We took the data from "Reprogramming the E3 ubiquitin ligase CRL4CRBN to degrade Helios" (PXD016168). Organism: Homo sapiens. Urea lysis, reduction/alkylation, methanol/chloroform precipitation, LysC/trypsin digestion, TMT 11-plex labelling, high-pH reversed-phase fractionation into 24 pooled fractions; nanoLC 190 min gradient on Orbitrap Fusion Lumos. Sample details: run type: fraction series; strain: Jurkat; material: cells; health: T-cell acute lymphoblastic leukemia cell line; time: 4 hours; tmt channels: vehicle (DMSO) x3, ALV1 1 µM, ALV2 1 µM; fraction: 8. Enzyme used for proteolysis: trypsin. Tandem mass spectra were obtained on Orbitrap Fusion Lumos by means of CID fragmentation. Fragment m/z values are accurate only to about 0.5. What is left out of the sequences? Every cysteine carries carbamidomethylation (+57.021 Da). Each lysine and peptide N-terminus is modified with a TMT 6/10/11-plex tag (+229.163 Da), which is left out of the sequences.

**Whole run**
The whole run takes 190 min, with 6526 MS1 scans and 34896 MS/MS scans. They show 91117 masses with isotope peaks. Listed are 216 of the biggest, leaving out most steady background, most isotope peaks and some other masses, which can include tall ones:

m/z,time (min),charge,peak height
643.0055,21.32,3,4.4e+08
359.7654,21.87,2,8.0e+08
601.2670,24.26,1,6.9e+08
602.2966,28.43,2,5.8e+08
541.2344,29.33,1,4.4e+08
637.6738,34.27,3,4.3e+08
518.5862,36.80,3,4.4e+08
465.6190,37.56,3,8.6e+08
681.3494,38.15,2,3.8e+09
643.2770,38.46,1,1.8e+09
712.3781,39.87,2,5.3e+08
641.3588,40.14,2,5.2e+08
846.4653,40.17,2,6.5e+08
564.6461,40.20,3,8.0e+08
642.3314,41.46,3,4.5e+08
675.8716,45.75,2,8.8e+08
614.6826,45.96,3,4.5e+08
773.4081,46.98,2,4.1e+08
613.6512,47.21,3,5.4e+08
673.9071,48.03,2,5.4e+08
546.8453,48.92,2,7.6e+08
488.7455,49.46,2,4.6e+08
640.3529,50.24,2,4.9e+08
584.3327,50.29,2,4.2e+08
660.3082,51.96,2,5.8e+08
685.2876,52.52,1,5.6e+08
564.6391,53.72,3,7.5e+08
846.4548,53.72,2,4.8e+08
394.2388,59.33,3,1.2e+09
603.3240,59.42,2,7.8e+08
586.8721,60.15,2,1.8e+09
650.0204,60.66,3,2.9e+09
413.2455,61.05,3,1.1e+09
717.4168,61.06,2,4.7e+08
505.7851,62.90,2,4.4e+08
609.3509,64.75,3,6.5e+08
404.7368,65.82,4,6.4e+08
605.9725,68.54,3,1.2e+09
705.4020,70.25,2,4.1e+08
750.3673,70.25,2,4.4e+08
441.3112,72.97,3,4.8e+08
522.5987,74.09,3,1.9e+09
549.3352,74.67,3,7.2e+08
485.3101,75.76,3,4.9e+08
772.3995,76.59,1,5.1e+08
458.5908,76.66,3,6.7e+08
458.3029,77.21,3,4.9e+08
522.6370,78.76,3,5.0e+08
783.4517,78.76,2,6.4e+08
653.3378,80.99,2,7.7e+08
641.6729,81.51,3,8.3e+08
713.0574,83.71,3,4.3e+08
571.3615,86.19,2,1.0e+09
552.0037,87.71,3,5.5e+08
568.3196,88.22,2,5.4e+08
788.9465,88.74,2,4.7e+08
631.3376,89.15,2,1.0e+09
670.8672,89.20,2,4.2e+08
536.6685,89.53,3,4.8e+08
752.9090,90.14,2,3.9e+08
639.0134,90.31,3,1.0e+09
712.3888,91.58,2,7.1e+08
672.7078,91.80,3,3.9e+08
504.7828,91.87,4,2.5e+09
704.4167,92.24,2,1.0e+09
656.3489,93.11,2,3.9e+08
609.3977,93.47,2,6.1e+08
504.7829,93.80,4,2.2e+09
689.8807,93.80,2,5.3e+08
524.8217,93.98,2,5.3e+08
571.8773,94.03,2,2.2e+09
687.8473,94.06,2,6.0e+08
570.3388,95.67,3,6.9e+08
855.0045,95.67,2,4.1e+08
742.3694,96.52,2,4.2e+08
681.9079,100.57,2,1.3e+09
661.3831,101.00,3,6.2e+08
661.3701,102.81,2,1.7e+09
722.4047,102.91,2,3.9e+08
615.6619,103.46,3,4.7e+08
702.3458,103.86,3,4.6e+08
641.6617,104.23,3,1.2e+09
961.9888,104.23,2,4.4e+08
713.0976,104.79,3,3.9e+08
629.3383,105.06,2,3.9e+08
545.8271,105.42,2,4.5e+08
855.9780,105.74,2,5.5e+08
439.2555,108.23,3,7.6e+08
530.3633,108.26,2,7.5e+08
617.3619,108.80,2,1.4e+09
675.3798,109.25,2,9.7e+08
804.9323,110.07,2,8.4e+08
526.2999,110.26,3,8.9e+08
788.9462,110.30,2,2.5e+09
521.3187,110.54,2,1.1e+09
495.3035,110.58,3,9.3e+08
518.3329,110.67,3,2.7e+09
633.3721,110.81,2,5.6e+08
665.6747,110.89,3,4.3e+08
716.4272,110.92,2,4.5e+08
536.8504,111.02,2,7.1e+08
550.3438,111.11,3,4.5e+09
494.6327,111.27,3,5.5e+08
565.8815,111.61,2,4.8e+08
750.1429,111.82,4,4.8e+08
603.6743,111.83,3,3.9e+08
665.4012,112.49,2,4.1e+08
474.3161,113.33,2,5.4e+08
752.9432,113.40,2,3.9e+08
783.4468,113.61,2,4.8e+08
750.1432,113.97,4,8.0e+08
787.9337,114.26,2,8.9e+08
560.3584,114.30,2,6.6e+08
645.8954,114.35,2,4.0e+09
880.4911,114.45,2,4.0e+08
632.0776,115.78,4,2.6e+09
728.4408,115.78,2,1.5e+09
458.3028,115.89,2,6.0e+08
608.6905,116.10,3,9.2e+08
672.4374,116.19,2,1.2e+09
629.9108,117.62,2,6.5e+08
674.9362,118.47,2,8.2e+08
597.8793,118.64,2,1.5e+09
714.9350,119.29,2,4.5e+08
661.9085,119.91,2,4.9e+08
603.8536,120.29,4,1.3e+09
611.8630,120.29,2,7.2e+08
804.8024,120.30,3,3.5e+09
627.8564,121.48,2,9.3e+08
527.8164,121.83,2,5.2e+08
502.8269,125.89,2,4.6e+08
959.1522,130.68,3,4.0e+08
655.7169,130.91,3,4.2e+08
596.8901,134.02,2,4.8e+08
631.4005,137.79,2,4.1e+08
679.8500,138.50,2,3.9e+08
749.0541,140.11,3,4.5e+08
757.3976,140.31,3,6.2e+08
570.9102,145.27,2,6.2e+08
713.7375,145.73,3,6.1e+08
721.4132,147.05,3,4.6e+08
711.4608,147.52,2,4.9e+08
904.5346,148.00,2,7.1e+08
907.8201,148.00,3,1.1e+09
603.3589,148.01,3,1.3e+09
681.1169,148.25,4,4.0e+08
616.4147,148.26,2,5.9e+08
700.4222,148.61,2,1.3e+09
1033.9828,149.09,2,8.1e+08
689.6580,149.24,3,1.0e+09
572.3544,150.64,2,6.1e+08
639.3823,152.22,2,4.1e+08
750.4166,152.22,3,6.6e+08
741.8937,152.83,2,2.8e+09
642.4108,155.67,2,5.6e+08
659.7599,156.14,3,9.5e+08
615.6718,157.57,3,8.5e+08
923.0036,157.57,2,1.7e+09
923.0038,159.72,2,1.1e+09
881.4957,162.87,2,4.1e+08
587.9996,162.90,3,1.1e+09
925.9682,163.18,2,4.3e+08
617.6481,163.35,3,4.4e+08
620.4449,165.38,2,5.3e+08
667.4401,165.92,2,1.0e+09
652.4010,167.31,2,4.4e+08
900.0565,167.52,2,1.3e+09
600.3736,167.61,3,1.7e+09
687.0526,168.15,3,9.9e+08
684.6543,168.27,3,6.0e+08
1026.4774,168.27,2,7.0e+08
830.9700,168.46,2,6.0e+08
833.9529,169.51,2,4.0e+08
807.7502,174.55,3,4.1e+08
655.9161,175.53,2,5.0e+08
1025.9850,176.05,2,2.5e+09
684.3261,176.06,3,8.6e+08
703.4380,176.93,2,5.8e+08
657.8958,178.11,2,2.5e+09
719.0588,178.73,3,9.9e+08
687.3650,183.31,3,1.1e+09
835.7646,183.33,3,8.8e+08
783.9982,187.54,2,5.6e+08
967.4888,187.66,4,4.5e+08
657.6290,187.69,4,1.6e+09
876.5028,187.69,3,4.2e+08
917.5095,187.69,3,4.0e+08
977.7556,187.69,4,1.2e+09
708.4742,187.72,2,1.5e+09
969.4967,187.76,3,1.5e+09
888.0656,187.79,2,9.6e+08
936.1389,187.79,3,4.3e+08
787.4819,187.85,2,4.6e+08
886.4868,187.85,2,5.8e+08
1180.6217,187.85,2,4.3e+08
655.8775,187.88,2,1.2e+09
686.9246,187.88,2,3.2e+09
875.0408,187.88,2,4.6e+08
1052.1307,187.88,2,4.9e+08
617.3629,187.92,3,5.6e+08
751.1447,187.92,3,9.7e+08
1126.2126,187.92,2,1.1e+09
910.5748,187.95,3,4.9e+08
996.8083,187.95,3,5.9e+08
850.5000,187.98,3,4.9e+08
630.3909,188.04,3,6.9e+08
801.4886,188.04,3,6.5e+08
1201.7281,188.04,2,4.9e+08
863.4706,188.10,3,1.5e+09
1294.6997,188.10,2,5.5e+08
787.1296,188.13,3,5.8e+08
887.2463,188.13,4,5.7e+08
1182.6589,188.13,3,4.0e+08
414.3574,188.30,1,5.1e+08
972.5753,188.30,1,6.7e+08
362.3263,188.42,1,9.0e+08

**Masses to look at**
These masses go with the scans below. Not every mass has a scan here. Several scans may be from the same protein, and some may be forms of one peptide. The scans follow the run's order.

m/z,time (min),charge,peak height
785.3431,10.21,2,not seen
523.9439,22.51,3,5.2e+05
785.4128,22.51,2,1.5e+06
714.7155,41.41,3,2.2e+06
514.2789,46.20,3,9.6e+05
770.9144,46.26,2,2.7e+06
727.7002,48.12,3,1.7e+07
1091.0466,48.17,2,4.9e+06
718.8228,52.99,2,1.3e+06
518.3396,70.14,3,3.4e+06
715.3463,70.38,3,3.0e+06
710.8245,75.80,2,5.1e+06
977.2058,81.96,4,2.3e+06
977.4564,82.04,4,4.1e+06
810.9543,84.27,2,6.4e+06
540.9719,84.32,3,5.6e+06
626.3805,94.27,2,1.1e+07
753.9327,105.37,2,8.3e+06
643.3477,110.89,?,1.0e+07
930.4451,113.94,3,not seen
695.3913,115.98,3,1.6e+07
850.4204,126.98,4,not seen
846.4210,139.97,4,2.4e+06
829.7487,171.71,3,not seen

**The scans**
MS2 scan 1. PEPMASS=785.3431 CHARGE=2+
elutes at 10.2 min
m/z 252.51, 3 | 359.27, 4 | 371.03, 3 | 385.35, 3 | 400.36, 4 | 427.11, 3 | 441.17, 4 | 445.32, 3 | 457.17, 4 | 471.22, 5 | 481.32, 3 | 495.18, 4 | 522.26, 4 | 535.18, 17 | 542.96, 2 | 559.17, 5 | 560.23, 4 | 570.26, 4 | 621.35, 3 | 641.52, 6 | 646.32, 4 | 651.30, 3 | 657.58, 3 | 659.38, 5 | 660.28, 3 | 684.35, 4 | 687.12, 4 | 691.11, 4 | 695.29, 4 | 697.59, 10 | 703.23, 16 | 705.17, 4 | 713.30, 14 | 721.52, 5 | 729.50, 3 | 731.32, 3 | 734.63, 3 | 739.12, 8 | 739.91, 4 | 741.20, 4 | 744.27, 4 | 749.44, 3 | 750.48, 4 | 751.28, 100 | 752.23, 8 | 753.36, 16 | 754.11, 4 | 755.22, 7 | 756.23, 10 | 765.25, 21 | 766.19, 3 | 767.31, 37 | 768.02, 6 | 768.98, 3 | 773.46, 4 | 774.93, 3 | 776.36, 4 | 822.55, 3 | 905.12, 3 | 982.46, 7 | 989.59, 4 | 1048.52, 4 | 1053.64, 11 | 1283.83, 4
Peptide call: no confident match

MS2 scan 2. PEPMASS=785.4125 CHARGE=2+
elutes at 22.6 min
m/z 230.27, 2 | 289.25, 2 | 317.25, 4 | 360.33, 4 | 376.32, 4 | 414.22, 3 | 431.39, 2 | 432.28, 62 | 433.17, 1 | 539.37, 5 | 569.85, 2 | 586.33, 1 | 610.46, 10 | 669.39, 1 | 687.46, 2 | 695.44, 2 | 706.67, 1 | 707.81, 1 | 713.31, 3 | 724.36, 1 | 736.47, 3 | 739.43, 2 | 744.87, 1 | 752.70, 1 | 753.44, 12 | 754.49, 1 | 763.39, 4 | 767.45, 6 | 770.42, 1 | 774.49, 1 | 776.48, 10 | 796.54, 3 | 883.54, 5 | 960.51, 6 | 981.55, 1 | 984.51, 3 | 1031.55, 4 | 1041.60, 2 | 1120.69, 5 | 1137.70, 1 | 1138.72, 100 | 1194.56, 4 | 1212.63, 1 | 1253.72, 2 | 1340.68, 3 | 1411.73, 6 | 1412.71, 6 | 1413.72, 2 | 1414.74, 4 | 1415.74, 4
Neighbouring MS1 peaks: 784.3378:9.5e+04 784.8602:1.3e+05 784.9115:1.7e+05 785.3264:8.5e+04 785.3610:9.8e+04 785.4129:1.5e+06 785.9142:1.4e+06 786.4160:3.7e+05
Peptide call: SDPGTSGEAYK
Conf.: high, 99%
From: Presenilin-associated rhomboid-like protein, mitochondrial (PARL, Q9H300)
Annotated peaks:
1138.72: y9
432.28: b2
610.46: y3
776.48: prec-H2O(2+)
960.51: b8
539.37: y2
883.54: y6
1120.69: y9-H2O
376.32: y1
317.25: b1
1194.56: b10
1031.55: b9
796.54: y5
984.51: y7
414.22: b2-H2O
1253.72: y10
687.46: b5
739.43: y4
289.25: a1
433.17: b2 isotope
669.39: b5-H2O
586.33: b4

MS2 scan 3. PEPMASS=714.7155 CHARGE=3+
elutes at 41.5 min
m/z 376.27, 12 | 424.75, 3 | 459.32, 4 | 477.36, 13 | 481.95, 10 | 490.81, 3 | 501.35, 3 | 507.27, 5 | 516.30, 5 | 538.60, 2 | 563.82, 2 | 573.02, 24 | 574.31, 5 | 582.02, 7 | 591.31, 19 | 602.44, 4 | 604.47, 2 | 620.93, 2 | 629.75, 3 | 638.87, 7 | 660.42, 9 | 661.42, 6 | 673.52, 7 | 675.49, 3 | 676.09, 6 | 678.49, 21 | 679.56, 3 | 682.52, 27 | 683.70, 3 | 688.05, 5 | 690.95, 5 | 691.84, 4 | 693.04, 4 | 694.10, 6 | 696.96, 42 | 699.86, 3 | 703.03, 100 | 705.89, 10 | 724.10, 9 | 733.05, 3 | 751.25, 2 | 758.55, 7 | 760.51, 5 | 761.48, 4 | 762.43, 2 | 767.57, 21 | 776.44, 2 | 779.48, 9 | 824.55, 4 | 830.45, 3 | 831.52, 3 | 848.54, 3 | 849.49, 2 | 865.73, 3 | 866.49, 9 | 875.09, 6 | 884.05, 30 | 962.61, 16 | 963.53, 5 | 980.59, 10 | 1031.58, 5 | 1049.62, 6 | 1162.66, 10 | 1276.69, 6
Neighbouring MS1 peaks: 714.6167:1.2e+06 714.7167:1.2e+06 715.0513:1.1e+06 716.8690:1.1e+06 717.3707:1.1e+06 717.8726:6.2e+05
Peptide call: GLTTTGN(+0.98)SSLNSTSNTK
Conf.: high, 98%
From: Zinc finger RNA-binding protein (ZFR, Q96KR1)
Annotated peaks:
884.05: b16(2+)
682.52: b12(2+)
573.02: b10-H2O(2+)
767.57: b14-H2O(2+)
678.49: y4
591.31: y3 or y9(2+)
962.61: b8
477.36: y2
376.27: y1
980.59: y7
1162.66: b10
481.95: b8(2+)
724.10: b13-H2O(2+)
660.42: y4-H2O
779.48: y5
866.49: y6
638.87: b11(2+)
1276.69: b11
1049.62: b9
1031.58: b9-H2O
516.30: b9-H2O(2+)
760.51: b6
602.44: b4
459.32: y2-H2O
733.05: b13(2+)
675.49: a5
490.81: y7(2+)
501.35: b3
848.54: y6-H2O
679.56: y4 isotope
776.44: b14(2+)

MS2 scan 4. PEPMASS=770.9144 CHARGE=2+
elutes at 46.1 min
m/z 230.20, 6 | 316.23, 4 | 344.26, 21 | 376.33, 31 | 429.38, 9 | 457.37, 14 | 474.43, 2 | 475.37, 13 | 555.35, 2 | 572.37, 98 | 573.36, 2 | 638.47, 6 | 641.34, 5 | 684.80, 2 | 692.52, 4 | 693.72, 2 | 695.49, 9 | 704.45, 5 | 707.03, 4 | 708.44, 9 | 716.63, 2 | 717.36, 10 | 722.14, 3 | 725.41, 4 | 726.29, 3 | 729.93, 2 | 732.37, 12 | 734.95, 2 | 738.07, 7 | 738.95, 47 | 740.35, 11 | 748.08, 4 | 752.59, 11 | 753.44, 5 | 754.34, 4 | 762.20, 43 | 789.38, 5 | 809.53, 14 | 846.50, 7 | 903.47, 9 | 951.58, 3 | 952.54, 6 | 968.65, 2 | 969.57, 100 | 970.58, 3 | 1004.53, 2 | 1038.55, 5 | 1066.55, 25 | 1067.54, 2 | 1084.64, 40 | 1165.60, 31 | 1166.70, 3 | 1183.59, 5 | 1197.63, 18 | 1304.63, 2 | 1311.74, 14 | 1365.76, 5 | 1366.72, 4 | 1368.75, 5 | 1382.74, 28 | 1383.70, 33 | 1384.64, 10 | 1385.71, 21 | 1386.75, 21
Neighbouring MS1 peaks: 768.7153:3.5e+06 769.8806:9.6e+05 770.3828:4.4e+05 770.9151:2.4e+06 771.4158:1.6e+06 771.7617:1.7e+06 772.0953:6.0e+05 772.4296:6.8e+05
Peptide call: NIDCGGGYVK
Conf.: high, 99%
From: Calreticulin (CALR, P27797)
Annotated peaks:
969.57: y7
572.37: b3
762.20: prec-H2O(2+)
1084.64: y8
1165.60: b9
376.33: y1
1066.55: b8
344.26: b1
1197.63: y9
809.53: y6
457.37: b2
475.37: y2
732.37: b4
752.59: y5
429.38: a2
903.47: b7
695.49: y4
846.50: b6
638.47: y3
952.54: y7-NH3
1038.55: a8
704.45: a4
789.38: b5
753.44: y5 isotope
316.23: a1
970.58: y7 isotope
1166.70: b9 isotope
951.58: y7-H2O
555.35: b3-NH3
573.36: b3 isotope

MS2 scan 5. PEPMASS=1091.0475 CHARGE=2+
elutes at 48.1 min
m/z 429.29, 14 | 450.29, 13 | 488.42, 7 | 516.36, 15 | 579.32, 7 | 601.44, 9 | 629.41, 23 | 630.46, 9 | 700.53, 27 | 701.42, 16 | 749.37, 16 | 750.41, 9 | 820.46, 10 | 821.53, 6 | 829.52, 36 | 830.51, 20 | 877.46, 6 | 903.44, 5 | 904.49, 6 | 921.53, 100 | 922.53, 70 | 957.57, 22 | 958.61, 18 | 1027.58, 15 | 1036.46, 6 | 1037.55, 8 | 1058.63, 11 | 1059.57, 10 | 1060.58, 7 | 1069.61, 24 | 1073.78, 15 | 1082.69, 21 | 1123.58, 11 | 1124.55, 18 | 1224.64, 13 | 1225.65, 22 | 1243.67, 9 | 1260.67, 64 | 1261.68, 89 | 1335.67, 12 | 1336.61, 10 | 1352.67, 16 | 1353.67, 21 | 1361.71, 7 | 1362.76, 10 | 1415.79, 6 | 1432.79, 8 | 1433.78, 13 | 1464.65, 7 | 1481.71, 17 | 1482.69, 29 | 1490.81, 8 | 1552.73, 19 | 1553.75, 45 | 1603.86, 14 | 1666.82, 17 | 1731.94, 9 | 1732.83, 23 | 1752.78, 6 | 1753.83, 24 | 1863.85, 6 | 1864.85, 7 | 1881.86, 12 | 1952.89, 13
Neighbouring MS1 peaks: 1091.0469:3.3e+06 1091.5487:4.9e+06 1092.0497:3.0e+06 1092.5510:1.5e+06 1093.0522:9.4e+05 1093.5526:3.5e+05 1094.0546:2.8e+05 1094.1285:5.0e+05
Peptide call: AQSLAEQTSDTAGLESSTR
Conf.: high, 99%
From: Transcriptional repressor NF-X1 (NFX1, Q12986)
Annotated peaks:
921.53: y9
922.53: y9 isotope
1260.67: b10
829.52: b6
700.53: b5
629.41: b4
957.57: b7
830.51: b6 isotope
1552.73: y15
1481.71: y14
1352.67: y13
749.37: y7
701.42: b5 isotope
516.36: b3
429.29: b2
450.29: y4
1224.64: y12
1335.67: y13-NH3
1058.63: b8
1123.58: y11
1336.61: y13-NH3 isotope
820.46: y8
750.41: y7 isotope
1731.94: b15
630.46: b4 isotope
601.44: a4
1243.67: b10-NH3
1432.79: b12
1361.71: b11
579.32: y5
1864.85: y18-NH3 isotope
1464.65: y14-NH3
488.42: a3
821.53: y8 isotope
1752.78: y17
1036.46: y10
1415.79: b12-NH3
1863.85: y18-NH3
904.49: y9-NH3
903.44: y9-H2O

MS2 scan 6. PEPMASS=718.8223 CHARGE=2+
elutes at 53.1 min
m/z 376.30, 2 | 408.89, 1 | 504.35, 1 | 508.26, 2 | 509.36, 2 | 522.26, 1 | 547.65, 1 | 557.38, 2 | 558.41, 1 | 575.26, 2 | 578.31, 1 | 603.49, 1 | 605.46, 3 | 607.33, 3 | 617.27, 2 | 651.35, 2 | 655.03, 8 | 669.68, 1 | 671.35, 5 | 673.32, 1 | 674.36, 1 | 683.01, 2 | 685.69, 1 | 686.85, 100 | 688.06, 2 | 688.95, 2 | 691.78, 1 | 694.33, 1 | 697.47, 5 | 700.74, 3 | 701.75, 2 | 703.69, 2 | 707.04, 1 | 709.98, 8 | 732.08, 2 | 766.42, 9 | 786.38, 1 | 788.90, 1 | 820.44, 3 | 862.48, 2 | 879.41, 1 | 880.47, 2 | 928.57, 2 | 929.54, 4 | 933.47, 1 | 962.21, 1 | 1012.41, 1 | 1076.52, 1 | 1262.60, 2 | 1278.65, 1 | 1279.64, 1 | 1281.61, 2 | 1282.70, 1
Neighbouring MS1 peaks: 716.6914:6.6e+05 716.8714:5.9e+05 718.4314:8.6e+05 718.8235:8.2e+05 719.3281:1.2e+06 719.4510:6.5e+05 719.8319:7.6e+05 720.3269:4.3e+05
Peptide call: YEEDM(+15.99)YWR
Conf.: fairly high, 90%
From: Zinc finger RNA-binding protein (ZFR, Q96KR1)
Annotated peaks:
766.42: b4
709.98: prec-H2O(2+)
671.35: y4
651.35: b3

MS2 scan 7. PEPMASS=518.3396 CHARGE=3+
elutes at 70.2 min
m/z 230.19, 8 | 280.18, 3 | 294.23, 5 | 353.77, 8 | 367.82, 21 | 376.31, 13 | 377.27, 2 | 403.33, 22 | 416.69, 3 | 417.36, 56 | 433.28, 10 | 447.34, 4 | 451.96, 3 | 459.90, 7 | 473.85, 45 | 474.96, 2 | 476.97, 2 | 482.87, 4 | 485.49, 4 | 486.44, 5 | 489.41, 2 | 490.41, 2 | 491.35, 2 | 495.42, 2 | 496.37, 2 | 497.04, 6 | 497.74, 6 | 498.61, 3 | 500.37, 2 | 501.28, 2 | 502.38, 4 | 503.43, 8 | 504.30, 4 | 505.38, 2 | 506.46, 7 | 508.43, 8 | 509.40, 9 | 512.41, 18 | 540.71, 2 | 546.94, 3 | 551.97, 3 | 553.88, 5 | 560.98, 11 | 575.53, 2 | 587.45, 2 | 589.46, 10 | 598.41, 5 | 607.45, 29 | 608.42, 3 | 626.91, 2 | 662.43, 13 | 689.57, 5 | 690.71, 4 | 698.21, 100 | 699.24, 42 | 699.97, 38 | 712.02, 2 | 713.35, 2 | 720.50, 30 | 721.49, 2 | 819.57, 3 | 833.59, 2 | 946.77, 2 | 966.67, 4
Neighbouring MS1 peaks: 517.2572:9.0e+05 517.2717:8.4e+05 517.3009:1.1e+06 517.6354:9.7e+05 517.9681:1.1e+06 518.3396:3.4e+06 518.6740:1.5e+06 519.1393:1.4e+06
Peptide call: KFVLSSGK
Conf.: high, 99%
From: Calreticulin (CALR, P27797)
Annotated peaks:
417.36: b3(2+)
473.85: b4(2+)
720.50: y5
607.45: y4
367.82: b2(2+)
512.41: prec-H2O(3+)
376.31: y1
560.98: b6(2+)
433.28: y2
589.46: b7(2+)
503.43: y3-NH3
502.38: y3-H2O
966.67: y7
819.57: y6
608.42: y4 isotope
377.27: y1 isotope
721.49: y5 isotope

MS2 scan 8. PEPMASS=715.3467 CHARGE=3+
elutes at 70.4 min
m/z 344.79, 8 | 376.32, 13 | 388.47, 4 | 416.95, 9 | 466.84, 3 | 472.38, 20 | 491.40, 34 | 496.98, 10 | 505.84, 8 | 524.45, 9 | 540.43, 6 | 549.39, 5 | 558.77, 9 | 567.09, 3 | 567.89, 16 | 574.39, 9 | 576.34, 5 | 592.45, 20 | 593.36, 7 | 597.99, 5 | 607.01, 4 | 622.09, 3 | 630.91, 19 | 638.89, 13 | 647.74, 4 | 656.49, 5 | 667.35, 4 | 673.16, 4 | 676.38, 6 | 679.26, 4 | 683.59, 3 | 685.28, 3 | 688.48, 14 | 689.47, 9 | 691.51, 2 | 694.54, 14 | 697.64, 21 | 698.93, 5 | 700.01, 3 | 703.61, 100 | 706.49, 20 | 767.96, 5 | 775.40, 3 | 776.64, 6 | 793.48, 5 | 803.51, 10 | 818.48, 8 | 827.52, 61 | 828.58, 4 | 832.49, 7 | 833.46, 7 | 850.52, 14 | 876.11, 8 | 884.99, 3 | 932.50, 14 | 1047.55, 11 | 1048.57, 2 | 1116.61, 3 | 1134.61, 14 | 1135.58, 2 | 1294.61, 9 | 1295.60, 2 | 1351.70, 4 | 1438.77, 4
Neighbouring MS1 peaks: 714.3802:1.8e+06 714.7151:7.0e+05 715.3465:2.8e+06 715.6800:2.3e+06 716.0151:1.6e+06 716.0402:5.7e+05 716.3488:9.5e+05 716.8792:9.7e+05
Peptide call: LEPSFEDSCGSNTDK
Conf.: high, 99%
From: ATM interactor (ATMIN, O43313)
Annotated peaks:
827.52: b13(2+)
491.40: y2
706.49: y4
472.38: b2
592.45: y3
567.89: b8(2+)
1134.61: b8
850.52: y6
932.50: b6
688.48: y4-H2O
638.89: b9-H2O(2+)
376.32: y1
1047.55: b7
496.98: y7-H2O(2+)
803.51: b5
558.77: b8-H2O(2+)
1294.61: b9
574.39: y3-H2O
524.45: b7(2+)
505.84: y7(2+)
818.48: b13-H2O(2+)
876.11: b14-H2O(2+)
832.49: y6-H2O
593.36: y3 isotope
540.43: y8-H2O(2+)
676.38: b10(2+)
767.96: b12-H2O(2+)
549.39: y8(2+)
793.48: y5
656.49: b4
1438.77: b11
607.01: y9(2+)
667.35: b10-H2O(2+)
1351.70: b10
884.99: b14(2+)
1116.61: b8-H2O
1295.60: b9 isotope
1135.58: b8 isotope
1048.57: b7 isotope

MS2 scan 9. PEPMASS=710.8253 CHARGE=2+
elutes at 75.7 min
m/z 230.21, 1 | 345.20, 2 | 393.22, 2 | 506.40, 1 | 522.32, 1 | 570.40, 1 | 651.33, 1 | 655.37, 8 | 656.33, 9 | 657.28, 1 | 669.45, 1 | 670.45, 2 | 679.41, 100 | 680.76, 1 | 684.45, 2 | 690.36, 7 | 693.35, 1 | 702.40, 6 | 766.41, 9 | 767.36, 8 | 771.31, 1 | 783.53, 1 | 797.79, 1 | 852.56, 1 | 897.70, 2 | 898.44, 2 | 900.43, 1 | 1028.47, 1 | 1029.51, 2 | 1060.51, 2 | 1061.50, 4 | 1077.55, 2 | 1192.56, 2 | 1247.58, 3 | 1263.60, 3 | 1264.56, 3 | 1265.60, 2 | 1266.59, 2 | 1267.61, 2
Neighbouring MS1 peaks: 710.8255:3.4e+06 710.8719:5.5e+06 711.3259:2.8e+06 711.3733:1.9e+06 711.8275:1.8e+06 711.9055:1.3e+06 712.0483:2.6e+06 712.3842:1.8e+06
Peptide call: YEEDMYWR
Conf.: fairly high, 90%
From: Zinc finger RNA-binding protein (ZFR, Q96KR1)
Annotated peaks:
766.41: b4
655.37: y4
1060.51: b6

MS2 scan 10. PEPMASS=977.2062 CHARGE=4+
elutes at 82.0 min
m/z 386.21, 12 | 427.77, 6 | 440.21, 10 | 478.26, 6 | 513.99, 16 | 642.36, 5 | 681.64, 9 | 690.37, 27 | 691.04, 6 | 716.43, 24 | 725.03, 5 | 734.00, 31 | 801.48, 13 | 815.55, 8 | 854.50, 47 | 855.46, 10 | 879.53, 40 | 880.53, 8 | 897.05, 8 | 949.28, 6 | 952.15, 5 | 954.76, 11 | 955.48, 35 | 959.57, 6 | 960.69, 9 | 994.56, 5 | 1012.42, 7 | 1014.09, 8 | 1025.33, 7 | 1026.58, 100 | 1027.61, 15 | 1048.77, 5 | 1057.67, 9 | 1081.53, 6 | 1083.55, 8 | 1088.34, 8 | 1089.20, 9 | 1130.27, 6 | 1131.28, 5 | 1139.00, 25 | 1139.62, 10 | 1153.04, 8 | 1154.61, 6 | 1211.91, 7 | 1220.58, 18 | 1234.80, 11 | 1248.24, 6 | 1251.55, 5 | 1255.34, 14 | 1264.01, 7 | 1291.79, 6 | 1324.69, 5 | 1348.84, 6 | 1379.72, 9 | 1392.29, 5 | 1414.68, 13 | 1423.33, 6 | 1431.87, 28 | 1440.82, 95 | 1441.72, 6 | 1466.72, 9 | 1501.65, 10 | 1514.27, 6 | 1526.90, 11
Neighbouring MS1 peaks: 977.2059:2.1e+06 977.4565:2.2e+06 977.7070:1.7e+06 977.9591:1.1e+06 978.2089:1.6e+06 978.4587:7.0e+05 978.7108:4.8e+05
Peptide call: SPSSQYFPSNNYQQQQYYSPQAQTPDQQPNR
Conf.: high, 99%
From: SLAIN motif-containing protein 1 (SLAIN1, Q8ND83)
Annotated peaks:
1026.58: b7
1440.82: y24(2+)
854.50: y7
879.53: b6
955.48: y8
734.00: y13(2+)
1431.87: y24-H2O(2+)
690.37: y12(2+)
1139.00: b17(2+)
716.43: b5
1220.58: b18(2+)
513.99: b7(2+)
1027.61: b7 isotope
1255.34: b19-H2O(2+)
801.48: b12(2+)
386.21: y3
1526.90: b24(2+)
1234.80: y20(2+)
855.46: y7 isotope
1057.67: b16(2+)
1379.72: y12
1089.20: y18(2+)
1466.72: y13
1153.04: y19(2+)
1083.55: y9
880.53: b6 isotope
897.05: y15(2+)
815.55: y14(2+)
1291.79: y21(2+)
1154.61: y10
1514.27: y25(2+)
478.26: y8(2+)
427.77: y7(2+)
1348.84: y22(2+)
1392.29: y23(2+)
952.15: y16-H2O(2+)
1324.69: b10
642.36: y5

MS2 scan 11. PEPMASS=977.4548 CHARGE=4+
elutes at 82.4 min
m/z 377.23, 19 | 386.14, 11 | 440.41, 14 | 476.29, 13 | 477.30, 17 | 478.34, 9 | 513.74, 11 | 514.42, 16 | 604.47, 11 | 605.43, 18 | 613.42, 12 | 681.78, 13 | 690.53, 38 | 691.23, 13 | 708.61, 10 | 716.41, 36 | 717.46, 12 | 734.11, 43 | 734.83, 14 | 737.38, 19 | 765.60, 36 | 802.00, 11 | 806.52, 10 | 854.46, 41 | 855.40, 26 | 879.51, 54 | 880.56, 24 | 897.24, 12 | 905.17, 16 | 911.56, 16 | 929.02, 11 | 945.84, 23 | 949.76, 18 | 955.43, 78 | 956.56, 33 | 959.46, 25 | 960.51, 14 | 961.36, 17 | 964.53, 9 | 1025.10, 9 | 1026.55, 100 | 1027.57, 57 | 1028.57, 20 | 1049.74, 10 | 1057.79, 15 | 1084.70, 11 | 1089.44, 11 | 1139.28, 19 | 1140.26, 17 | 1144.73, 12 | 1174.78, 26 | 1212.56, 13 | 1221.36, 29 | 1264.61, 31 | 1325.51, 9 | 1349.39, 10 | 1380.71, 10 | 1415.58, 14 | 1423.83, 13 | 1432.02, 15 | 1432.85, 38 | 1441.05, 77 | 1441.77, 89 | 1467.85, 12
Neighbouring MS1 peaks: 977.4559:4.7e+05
Peptide call: SPSSQYFPSNNYQQQQYYSPQAQTPDQQPNR selected as M+1
Conf.: low, 40%
Could also be: SPSSQYFPSN(+0.98)NYQQQQYYSPQAQTPDQQPNR (very low, 20%); SPSSQYFPSNN(+0.98)YQQQQYYSPQAQTPDQQPNR (very low, 10%); SPSSQYFPSNNYQQQQYYSPQAQ(+0.98)TPDQQPNR (very low, 5%)
From: SLAIN motif-containing protein 1 (SLAIN1, Q8ND83), if the peptide is right
Annotated peaks for the first candidate:
1026.55: b7
955.43: y8
1441.05: y24(2+)
1027.57: b7 isotope
879.51: b6
734.11: y13(2+)
854.46: y7
690.53: y12(2+)
716.41: b5
956.56: y8 isotope
855.40: y7 isotope
880.56: b6 isotope
1139.28: b17(2+)
514.42: y4
1057.79: b16(2+)
897.24: y15(2+)
717.46: b5 isotope
386.14: y3 or a2
1025.10: y17(2+)

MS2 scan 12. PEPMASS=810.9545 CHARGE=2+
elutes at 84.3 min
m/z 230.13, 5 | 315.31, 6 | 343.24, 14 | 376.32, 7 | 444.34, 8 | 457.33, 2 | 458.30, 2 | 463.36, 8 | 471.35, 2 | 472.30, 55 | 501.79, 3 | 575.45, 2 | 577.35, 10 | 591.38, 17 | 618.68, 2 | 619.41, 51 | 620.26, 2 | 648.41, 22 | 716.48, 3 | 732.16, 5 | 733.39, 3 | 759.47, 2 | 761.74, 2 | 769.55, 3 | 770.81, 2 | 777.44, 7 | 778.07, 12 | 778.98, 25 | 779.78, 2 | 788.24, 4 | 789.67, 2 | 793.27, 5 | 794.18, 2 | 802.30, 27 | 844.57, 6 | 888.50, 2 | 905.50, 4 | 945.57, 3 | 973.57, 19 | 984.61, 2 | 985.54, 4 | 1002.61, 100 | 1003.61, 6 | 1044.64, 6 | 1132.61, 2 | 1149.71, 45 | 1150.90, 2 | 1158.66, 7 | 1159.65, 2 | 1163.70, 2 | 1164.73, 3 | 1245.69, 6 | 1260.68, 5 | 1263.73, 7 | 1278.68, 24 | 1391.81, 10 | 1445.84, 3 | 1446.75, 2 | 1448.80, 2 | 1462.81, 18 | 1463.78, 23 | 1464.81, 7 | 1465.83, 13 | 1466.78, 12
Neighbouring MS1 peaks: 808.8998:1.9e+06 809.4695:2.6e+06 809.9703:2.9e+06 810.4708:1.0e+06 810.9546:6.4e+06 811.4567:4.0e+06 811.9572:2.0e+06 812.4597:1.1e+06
Peptide call: LEFPQEANSK
Conf.: high, 99%
From: Ras-related protein Rab-33A (RAB33A, Q14088)
Annotated peaks:
1002.61: y7
472.30: b2
619.41: b3
1149.71: y8
802.30: prec-H2O(2+)
1278.68: y9
648.41: y4
973.57: b6
591.38: a3
343.24: b1
577.35: y3
463.36: y2
444.34: a2
777.44: y5
1158.66: b8
376.32: y1
1044.64: b7
844.57: b5
315.31: a1
1245.69: b9
1003.61: y7 isotope
1260.68: y9-H2O
905.50: y6
985.54: y7-NH3
716.48: b4
501.79: y7(2+)
945.57: a6
888.50: y6-NH3
1132.61: y8-NH3
575.45: y8(2+)
620.26: b3 isotope
1159.65: b8 isotope
759.47: y5-H2O
1150.90: y8 isotope
984.61: y7-H2O

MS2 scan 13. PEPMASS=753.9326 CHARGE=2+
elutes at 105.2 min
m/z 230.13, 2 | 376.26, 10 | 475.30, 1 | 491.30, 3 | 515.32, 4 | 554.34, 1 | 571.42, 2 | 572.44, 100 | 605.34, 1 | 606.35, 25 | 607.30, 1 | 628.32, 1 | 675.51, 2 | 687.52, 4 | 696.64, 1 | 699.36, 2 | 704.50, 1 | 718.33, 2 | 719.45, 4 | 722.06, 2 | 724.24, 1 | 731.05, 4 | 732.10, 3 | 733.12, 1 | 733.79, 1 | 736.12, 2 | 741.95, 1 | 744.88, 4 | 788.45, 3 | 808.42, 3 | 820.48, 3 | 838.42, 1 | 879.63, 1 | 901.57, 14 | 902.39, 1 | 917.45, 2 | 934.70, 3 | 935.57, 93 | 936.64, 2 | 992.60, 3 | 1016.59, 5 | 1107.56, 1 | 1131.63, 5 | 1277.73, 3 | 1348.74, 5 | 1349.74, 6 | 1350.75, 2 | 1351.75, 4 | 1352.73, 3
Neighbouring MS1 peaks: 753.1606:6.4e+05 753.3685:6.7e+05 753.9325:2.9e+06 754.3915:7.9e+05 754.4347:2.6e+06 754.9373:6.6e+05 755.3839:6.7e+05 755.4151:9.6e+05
Peptide call: GGFDLTDPVK
Conf.: high, 99%
From: Centrosomal protein of 192 kDa (CEP192, Q8TEP8)
Annotated peaks:
572.44: y3
935.57: b7
606.35: b4
901.57: y6
376.26: y1
1016.59: y7
1131.63: b9
744.88: prec-H2O(2+)
687.52: y4
719.45: b5
820.48: b6
491.30: b3
788.45: y5
936.64: b7 isotope
917.45: b7-H2O
607.30: b4 isotope
902.39: y6 isotope

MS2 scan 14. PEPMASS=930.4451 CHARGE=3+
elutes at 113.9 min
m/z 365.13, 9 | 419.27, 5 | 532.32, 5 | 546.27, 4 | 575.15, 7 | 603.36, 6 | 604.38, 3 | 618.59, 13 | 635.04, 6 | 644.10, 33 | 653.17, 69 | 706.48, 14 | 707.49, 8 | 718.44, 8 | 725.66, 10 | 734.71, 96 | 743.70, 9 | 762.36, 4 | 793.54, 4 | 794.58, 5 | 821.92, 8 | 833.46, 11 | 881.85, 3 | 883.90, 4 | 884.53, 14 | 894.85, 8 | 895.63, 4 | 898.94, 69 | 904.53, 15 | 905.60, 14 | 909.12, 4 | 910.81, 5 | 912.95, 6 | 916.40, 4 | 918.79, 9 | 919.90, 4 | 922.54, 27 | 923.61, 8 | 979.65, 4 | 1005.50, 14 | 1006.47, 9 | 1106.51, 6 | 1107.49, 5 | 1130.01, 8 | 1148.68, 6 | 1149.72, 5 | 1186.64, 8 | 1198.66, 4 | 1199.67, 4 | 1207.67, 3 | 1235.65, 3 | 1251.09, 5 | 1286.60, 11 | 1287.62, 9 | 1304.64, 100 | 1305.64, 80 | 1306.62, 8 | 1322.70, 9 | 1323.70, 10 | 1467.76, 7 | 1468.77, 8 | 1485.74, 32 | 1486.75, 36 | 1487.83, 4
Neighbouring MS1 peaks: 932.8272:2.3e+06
Peptide call: LTYVSEPESSYPTTATDDALEDR
Conf.: high, 99%
From: Centrosomal protein of 192 kDa (CEP192, Q8TEP8)
Annotated peaks:
1304.64: y12
734.71: y13(2+)
1305.64: y12 isotope
653.17: y12(2+)
1486.75: b11 isotope
1485.74: b11
922.54: b6
904.53: b6-H2O
1005.50: y9
706.48: b4
618.59: b9(2+)
833.46: y7
1286.60: y12-H2O
1006.47: y9 isotope
1287.62: y12-H2O isotope
1322.70: b10
743.70: b11(2+)
923.61: b6 isotope
1130.01: b19(2+)
718.44: y6
707.49: b4 isotope
1148.68: b8
1106.51: y10
603.36: y5
419.27: y3
532.32: y4
1149.72: b8 isotope
1107.49: y10 isotope
916.40: y8-H2O
793.54: b5
1235.65: b9

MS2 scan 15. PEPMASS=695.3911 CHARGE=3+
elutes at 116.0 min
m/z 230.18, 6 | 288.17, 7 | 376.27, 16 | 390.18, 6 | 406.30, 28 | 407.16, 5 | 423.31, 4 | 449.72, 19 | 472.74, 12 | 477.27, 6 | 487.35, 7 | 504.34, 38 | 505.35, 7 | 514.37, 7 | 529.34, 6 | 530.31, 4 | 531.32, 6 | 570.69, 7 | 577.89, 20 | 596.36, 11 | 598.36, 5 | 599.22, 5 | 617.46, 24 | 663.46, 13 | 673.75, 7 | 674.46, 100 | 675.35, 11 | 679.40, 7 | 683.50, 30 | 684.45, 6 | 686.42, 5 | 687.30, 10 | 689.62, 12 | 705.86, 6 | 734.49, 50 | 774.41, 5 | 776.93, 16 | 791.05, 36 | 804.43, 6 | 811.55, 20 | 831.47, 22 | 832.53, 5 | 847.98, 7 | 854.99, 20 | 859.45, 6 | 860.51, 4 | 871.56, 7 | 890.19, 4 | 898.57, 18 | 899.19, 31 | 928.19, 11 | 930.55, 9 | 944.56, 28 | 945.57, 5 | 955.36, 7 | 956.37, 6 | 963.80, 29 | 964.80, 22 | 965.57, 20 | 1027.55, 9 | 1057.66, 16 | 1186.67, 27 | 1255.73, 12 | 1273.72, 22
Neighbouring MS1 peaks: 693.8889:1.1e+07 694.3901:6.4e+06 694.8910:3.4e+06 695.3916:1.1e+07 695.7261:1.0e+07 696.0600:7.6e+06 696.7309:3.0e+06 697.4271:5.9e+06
Peptide call: CSPISGLLESHGIQK
Conf.: high, 99%
From: Centrosomal protein of 192 kDa (CEP192, Q8TEP8)
Annotated peaks:
674.46: y4
734.49: b12(2+)
504.34: y2
791.05: b13(2+)
944.56: b7
406.30: y5(2+)
1186.67: b9
617.46: y3
1273.72: b10
831.47: b6
811.55: y5
854.99: b14(2+)
449.72: y6(2+)
898.57: y6
376.27: y1
1057.66: b8
689.62: prec-H2O(3+)
1255.73: b10-H2O
472.74: b7(2+)
675.35: y4 isotope
687.30: b4
1027.55: y7
847.98: y14(2+)
487.35: y2-NH3
514.37: y7(2+)
705.86: b11(2+)
477.27: b2
529.34: b8(2+)
390.18: b1
804.43: y13(2+)
774.41: b5
945.57: b7 isotope
832.53: b6 isotope

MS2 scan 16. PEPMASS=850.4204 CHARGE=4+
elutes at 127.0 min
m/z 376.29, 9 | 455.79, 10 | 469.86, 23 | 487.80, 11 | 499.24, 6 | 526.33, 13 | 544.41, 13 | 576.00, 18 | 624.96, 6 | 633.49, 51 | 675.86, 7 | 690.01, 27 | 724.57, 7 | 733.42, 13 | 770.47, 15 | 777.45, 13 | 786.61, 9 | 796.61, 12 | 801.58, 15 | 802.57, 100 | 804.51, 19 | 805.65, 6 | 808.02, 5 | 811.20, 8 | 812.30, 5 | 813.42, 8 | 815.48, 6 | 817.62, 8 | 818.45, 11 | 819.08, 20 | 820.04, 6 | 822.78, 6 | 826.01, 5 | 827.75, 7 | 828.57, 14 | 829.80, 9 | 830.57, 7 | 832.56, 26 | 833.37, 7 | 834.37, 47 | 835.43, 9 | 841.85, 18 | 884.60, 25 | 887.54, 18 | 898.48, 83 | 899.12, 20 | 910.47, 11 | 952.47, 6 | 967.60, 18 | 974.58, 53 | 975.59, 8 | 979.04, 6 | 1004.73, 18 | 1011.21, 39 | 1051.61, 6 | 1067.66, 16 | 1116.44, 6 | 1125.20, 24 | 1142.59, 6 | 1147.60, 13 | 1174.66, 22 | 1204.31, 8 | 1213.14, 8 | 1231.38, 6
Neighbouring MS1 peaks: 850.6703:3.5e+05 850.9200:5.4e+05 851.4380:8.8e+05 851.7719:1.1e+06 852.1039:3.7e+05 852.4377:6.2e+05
Peptide call: SNIPCHLVDISCGLPCSATLPCGM(+15.99)HK
Conf.: high, 99%
From: Transcriptional repressor NF-X1 (NFX1, Q12986)
Annotated peaks:
802.57: y12(2+)
898.48: b14(2+)
974.58: y6
633.49: b9(2+)
1011.21: y16(2+)
690.01: b10(2+)
1125.20: y18(2+)
469.86: b6(2+)
1174.66: y19(2+)
967.60: y15(2+)
887.54: y14(2+)
576.00: b8(2+)
841.85: b13(2+)
1067.66: y17(2+)
801.58: b5
733.42: b11(2+)
544.41: b3
526.33: b3-H2O or b7(2+)
1147.60: b19-H2O(2+)
487.80: y6(2+)
910.47: a6
376.29: y1
975.59: y6 isotope
1213.14: b20(2+)
813.42: b12(2+)
1051.61: b7
1231.38: y20(2+)

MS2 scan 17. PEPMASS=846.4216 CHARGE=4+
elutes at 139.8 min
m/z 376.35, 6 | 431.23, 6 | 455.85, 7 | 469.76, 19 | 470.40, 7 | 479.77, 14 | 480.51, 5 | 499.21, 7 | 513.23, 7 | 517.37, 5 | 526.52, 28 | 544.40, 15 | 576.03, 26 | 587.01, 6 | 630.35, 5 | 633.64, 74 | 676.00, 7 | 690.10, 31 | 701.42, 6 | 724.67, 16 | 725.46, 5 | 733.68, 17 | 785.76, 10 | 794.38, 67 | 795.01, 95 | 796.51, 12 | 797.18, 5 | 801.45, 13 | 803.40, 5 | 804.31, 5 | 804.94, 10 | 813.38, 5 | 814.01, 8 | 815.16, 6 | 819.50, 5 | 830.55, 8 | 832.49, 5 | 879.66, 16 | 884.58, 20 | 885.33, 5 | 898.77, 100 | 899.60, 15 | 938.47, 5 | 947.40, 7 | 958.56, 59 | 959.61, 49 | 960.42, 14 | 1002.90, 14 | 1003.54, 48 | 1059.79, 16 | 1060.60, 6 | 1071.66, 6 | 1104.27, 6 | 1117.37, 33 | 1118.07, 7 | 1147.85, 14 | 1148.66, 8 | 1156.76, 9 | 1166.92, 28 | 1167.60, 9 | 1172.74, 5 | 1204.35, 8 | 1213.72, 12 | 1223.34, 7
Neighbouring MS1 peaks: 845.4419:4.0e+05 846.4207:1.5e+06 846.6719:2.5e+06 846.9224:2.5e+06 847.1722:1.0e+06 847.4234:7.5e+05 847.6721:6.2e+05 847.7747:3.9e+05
Compared with scan 16, this peptide measures about 16.00 Da lighter. Shared peaks include that scan's b5, b6(2+), b8(2+), b9(2+), b10(2+), b11(2+), b14(2+) and y1. Shifted by that mass, divided by the ion's charge: that scan's y6 to 958.56, y6(2+) to 479.77, y12(2+) to 794.38, y14(2+) to 879.66, y16(2+) to 1002.90.
Peptide call: SNIPCHLVDISCGLPCSATLPCGMHK
Conf.: high, 99%
From: Transcriptional repressor NF-X1 (NFX1, Q12986)
Annotated peaks:
898.77: b14(2+)
633.64: b9(2+)
794.38: y12(2+)
958.56: y6
1117.37: y18(2+)
690.10: b10(2+)
1166.92: y19(2+)
526.52: b7(2+)
576.03: b8(2+)
469.76: b6(2+)
733.68: b11(2+)
1059.79: y17(2+)
879.66: y14(2+)
544.40: b3
1002.90: y16(2+)
479.77: y6(2+)
1147.85: b19-H2O(2+)
801.45: b5
1156.76: b19(2+)
1204.35: b20-H2O(2+)
1223.34: y20(2+)
513.23: y2
1071.66: y7
376.35: y1
701.42: y4
938.47: b6
1172.74: y8

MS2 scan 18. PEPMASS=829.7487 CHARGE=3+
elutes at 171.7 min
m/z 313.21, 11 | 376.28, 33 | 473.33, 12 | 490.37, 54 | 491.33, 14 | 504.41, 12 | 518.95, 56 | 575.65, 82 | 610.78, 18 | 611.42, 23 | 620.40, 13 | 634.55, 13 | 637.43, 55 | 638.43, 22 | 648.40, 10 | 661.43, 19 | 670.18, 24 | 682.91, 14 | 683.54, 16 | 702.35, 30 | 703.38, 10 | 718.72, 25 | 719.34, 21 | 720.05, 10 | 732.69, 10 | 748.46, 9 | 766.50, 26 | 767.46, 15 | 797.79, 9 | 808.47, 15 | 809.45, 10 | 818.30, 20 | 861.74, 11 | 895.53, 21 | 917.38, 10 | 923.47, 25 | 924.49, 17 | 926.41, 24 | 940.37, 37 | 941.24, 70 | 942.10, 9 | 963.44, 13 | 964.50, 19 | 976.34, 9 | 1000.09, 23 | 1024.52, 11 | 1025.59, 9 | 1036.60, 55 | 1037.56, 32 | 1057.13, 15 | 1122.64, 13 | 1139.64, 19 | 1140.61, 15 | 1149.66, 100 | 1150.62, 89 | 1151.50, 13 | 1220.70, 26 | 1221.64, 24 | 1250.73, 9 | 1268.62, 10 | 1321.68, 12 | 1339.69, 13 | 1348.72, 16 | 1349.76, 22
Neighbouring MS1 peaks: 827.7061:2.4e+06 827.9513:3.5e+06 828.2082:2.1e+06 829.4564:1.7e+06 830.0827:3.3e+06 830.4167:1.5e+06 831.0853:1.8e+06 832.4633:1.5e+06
Peptide call: SGSEAFDLIAQDEEEFNK
Conf.: high, 99%
From: Centrosomal protein of 192 kDa (CEP192, Q8TEP8)
Annotated peaks:
1149.66: b9
1150.62: b9 isotope
575.65: b9(2+)
518.95: b8(2+)
1036.60: b8
637.43: y3
490.37: y2
376.28: y1
1037.56: b8 isotope
766.50: y4
1220.70: b10
923.47: b7
670.18: y9(2+)
1221.64: b10 isotope
638.43: y3 isotope
895.53: y5
661.43: b5
1139.64: y7
610.78: b10(2+)
924.49: b7 isotope
1348.72: b11
1140.61: y7 isotope
808.47: b6
767.46: y4 isotope
491.33: y2 isotope
620.40: y3-NH3
634.55: y8(2+)
473.33: y2-NH3
1321.68: y9-NH3
861.74: b14(2+)
1024.52: y6
732.69: b12(2+)
1025.59: y6 isotope
748.46: y4-H2O

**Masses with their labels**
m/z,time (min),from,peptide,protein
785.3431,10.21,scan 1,unassigned,-
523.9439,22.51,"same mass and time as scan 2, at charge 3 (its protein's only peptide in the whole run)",SDPGTSGEAYK,PARL (rests on one peptide)
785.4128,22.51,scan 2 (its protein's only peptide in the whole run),SDPGTSGEAYK,PARL (rests on one peptide)
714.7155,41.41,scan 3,GLTTTGN(+0.98)SSLNSTSNTK,ZFR
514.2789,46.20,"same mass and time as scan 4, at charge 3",NIDCGGGYVK,CALR
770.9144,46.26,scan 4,NIDCGGGYVK,CALR
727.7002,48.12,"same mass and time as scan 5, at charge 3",AQSLAEQTSDTAGLESSTR,NFX1
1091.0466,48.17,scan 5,AQSLAEQTSDTAGLESSTR,NFX1
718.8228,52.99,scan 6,YEEDM(+15.99)YWR,ZFR
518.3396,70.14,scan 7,KFVLSSGK,CALR
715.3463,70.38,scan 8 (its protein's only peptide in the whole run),LEPSFEDSCGSNTDK,ATMIN (rests on one peptide)
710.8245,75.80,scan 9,YEEDMYWR,ZFR
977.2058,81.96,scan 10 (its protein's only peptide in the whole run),SPSSQYFPSNNYQQQQYYSPQAQTPDQQPNR,SLAIN1 (rests on one peptide)
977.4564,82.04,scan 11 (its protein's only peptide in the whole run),SPSSQYFPSNNYQQQQYYSPQAQTPDQQPNR selected as M+1 (only a guess),"SLAIN1, if the peptide is right (rests on one peptide)"
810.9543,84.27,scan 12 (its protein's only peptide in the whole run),LEFPQEANSK,RAB33A (rests on one peptide)
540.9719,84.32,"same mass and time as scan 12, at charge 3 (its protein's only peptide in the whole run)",LEFPQEANSK,RAB33A (rests on one peptide)
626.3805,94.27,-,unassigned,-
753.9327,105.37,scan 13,GGFDLTDPVK,CEP192
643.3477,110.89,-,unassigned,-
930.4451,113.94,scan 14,LTYVSEPESSYPTTATDDALEDR,CEP192
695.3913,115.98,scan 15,CSPISGLLESHGIQK,CEP192
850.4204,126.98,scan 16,SNIPCHLVDISCGLPCSATLPCGM(+15.99)HK,NFX1
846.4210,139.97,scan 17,SNIPCHLVDISCGLPCSATLPCGMHK,NFX1
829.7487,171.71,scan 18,SGSEAFDLIAQDEEEFNK,CEP192

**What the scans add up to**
- Scans 3, 6 and 9: 2 peptides of Zinc finger RNA-binding protein (ZFR, Q96KR1). These scans cover residues 468-484 and 662-669 of its 1074 residues.
- Scans 4 and 7: 2 peptides of Calreticulin (CALR, P27797). These scans cover residues 48-55 and 102-111 of its 417 residues.
- Scans 5, 16 and 17: 2 peptides of Transcriptional repressor NF-X1 (NFX1, Q12986). These scans cover residues 121-139 and 811-836 of its 1120 residues.
- Scans 13, 14, 15 and 18: 4 peptides of Centrosomal protein of 192 kDa (CEP192, Q8TEP8). These scans cover residues 382-391, 510-527, 1040-1062 and 2335-2349 of its 2537 residues.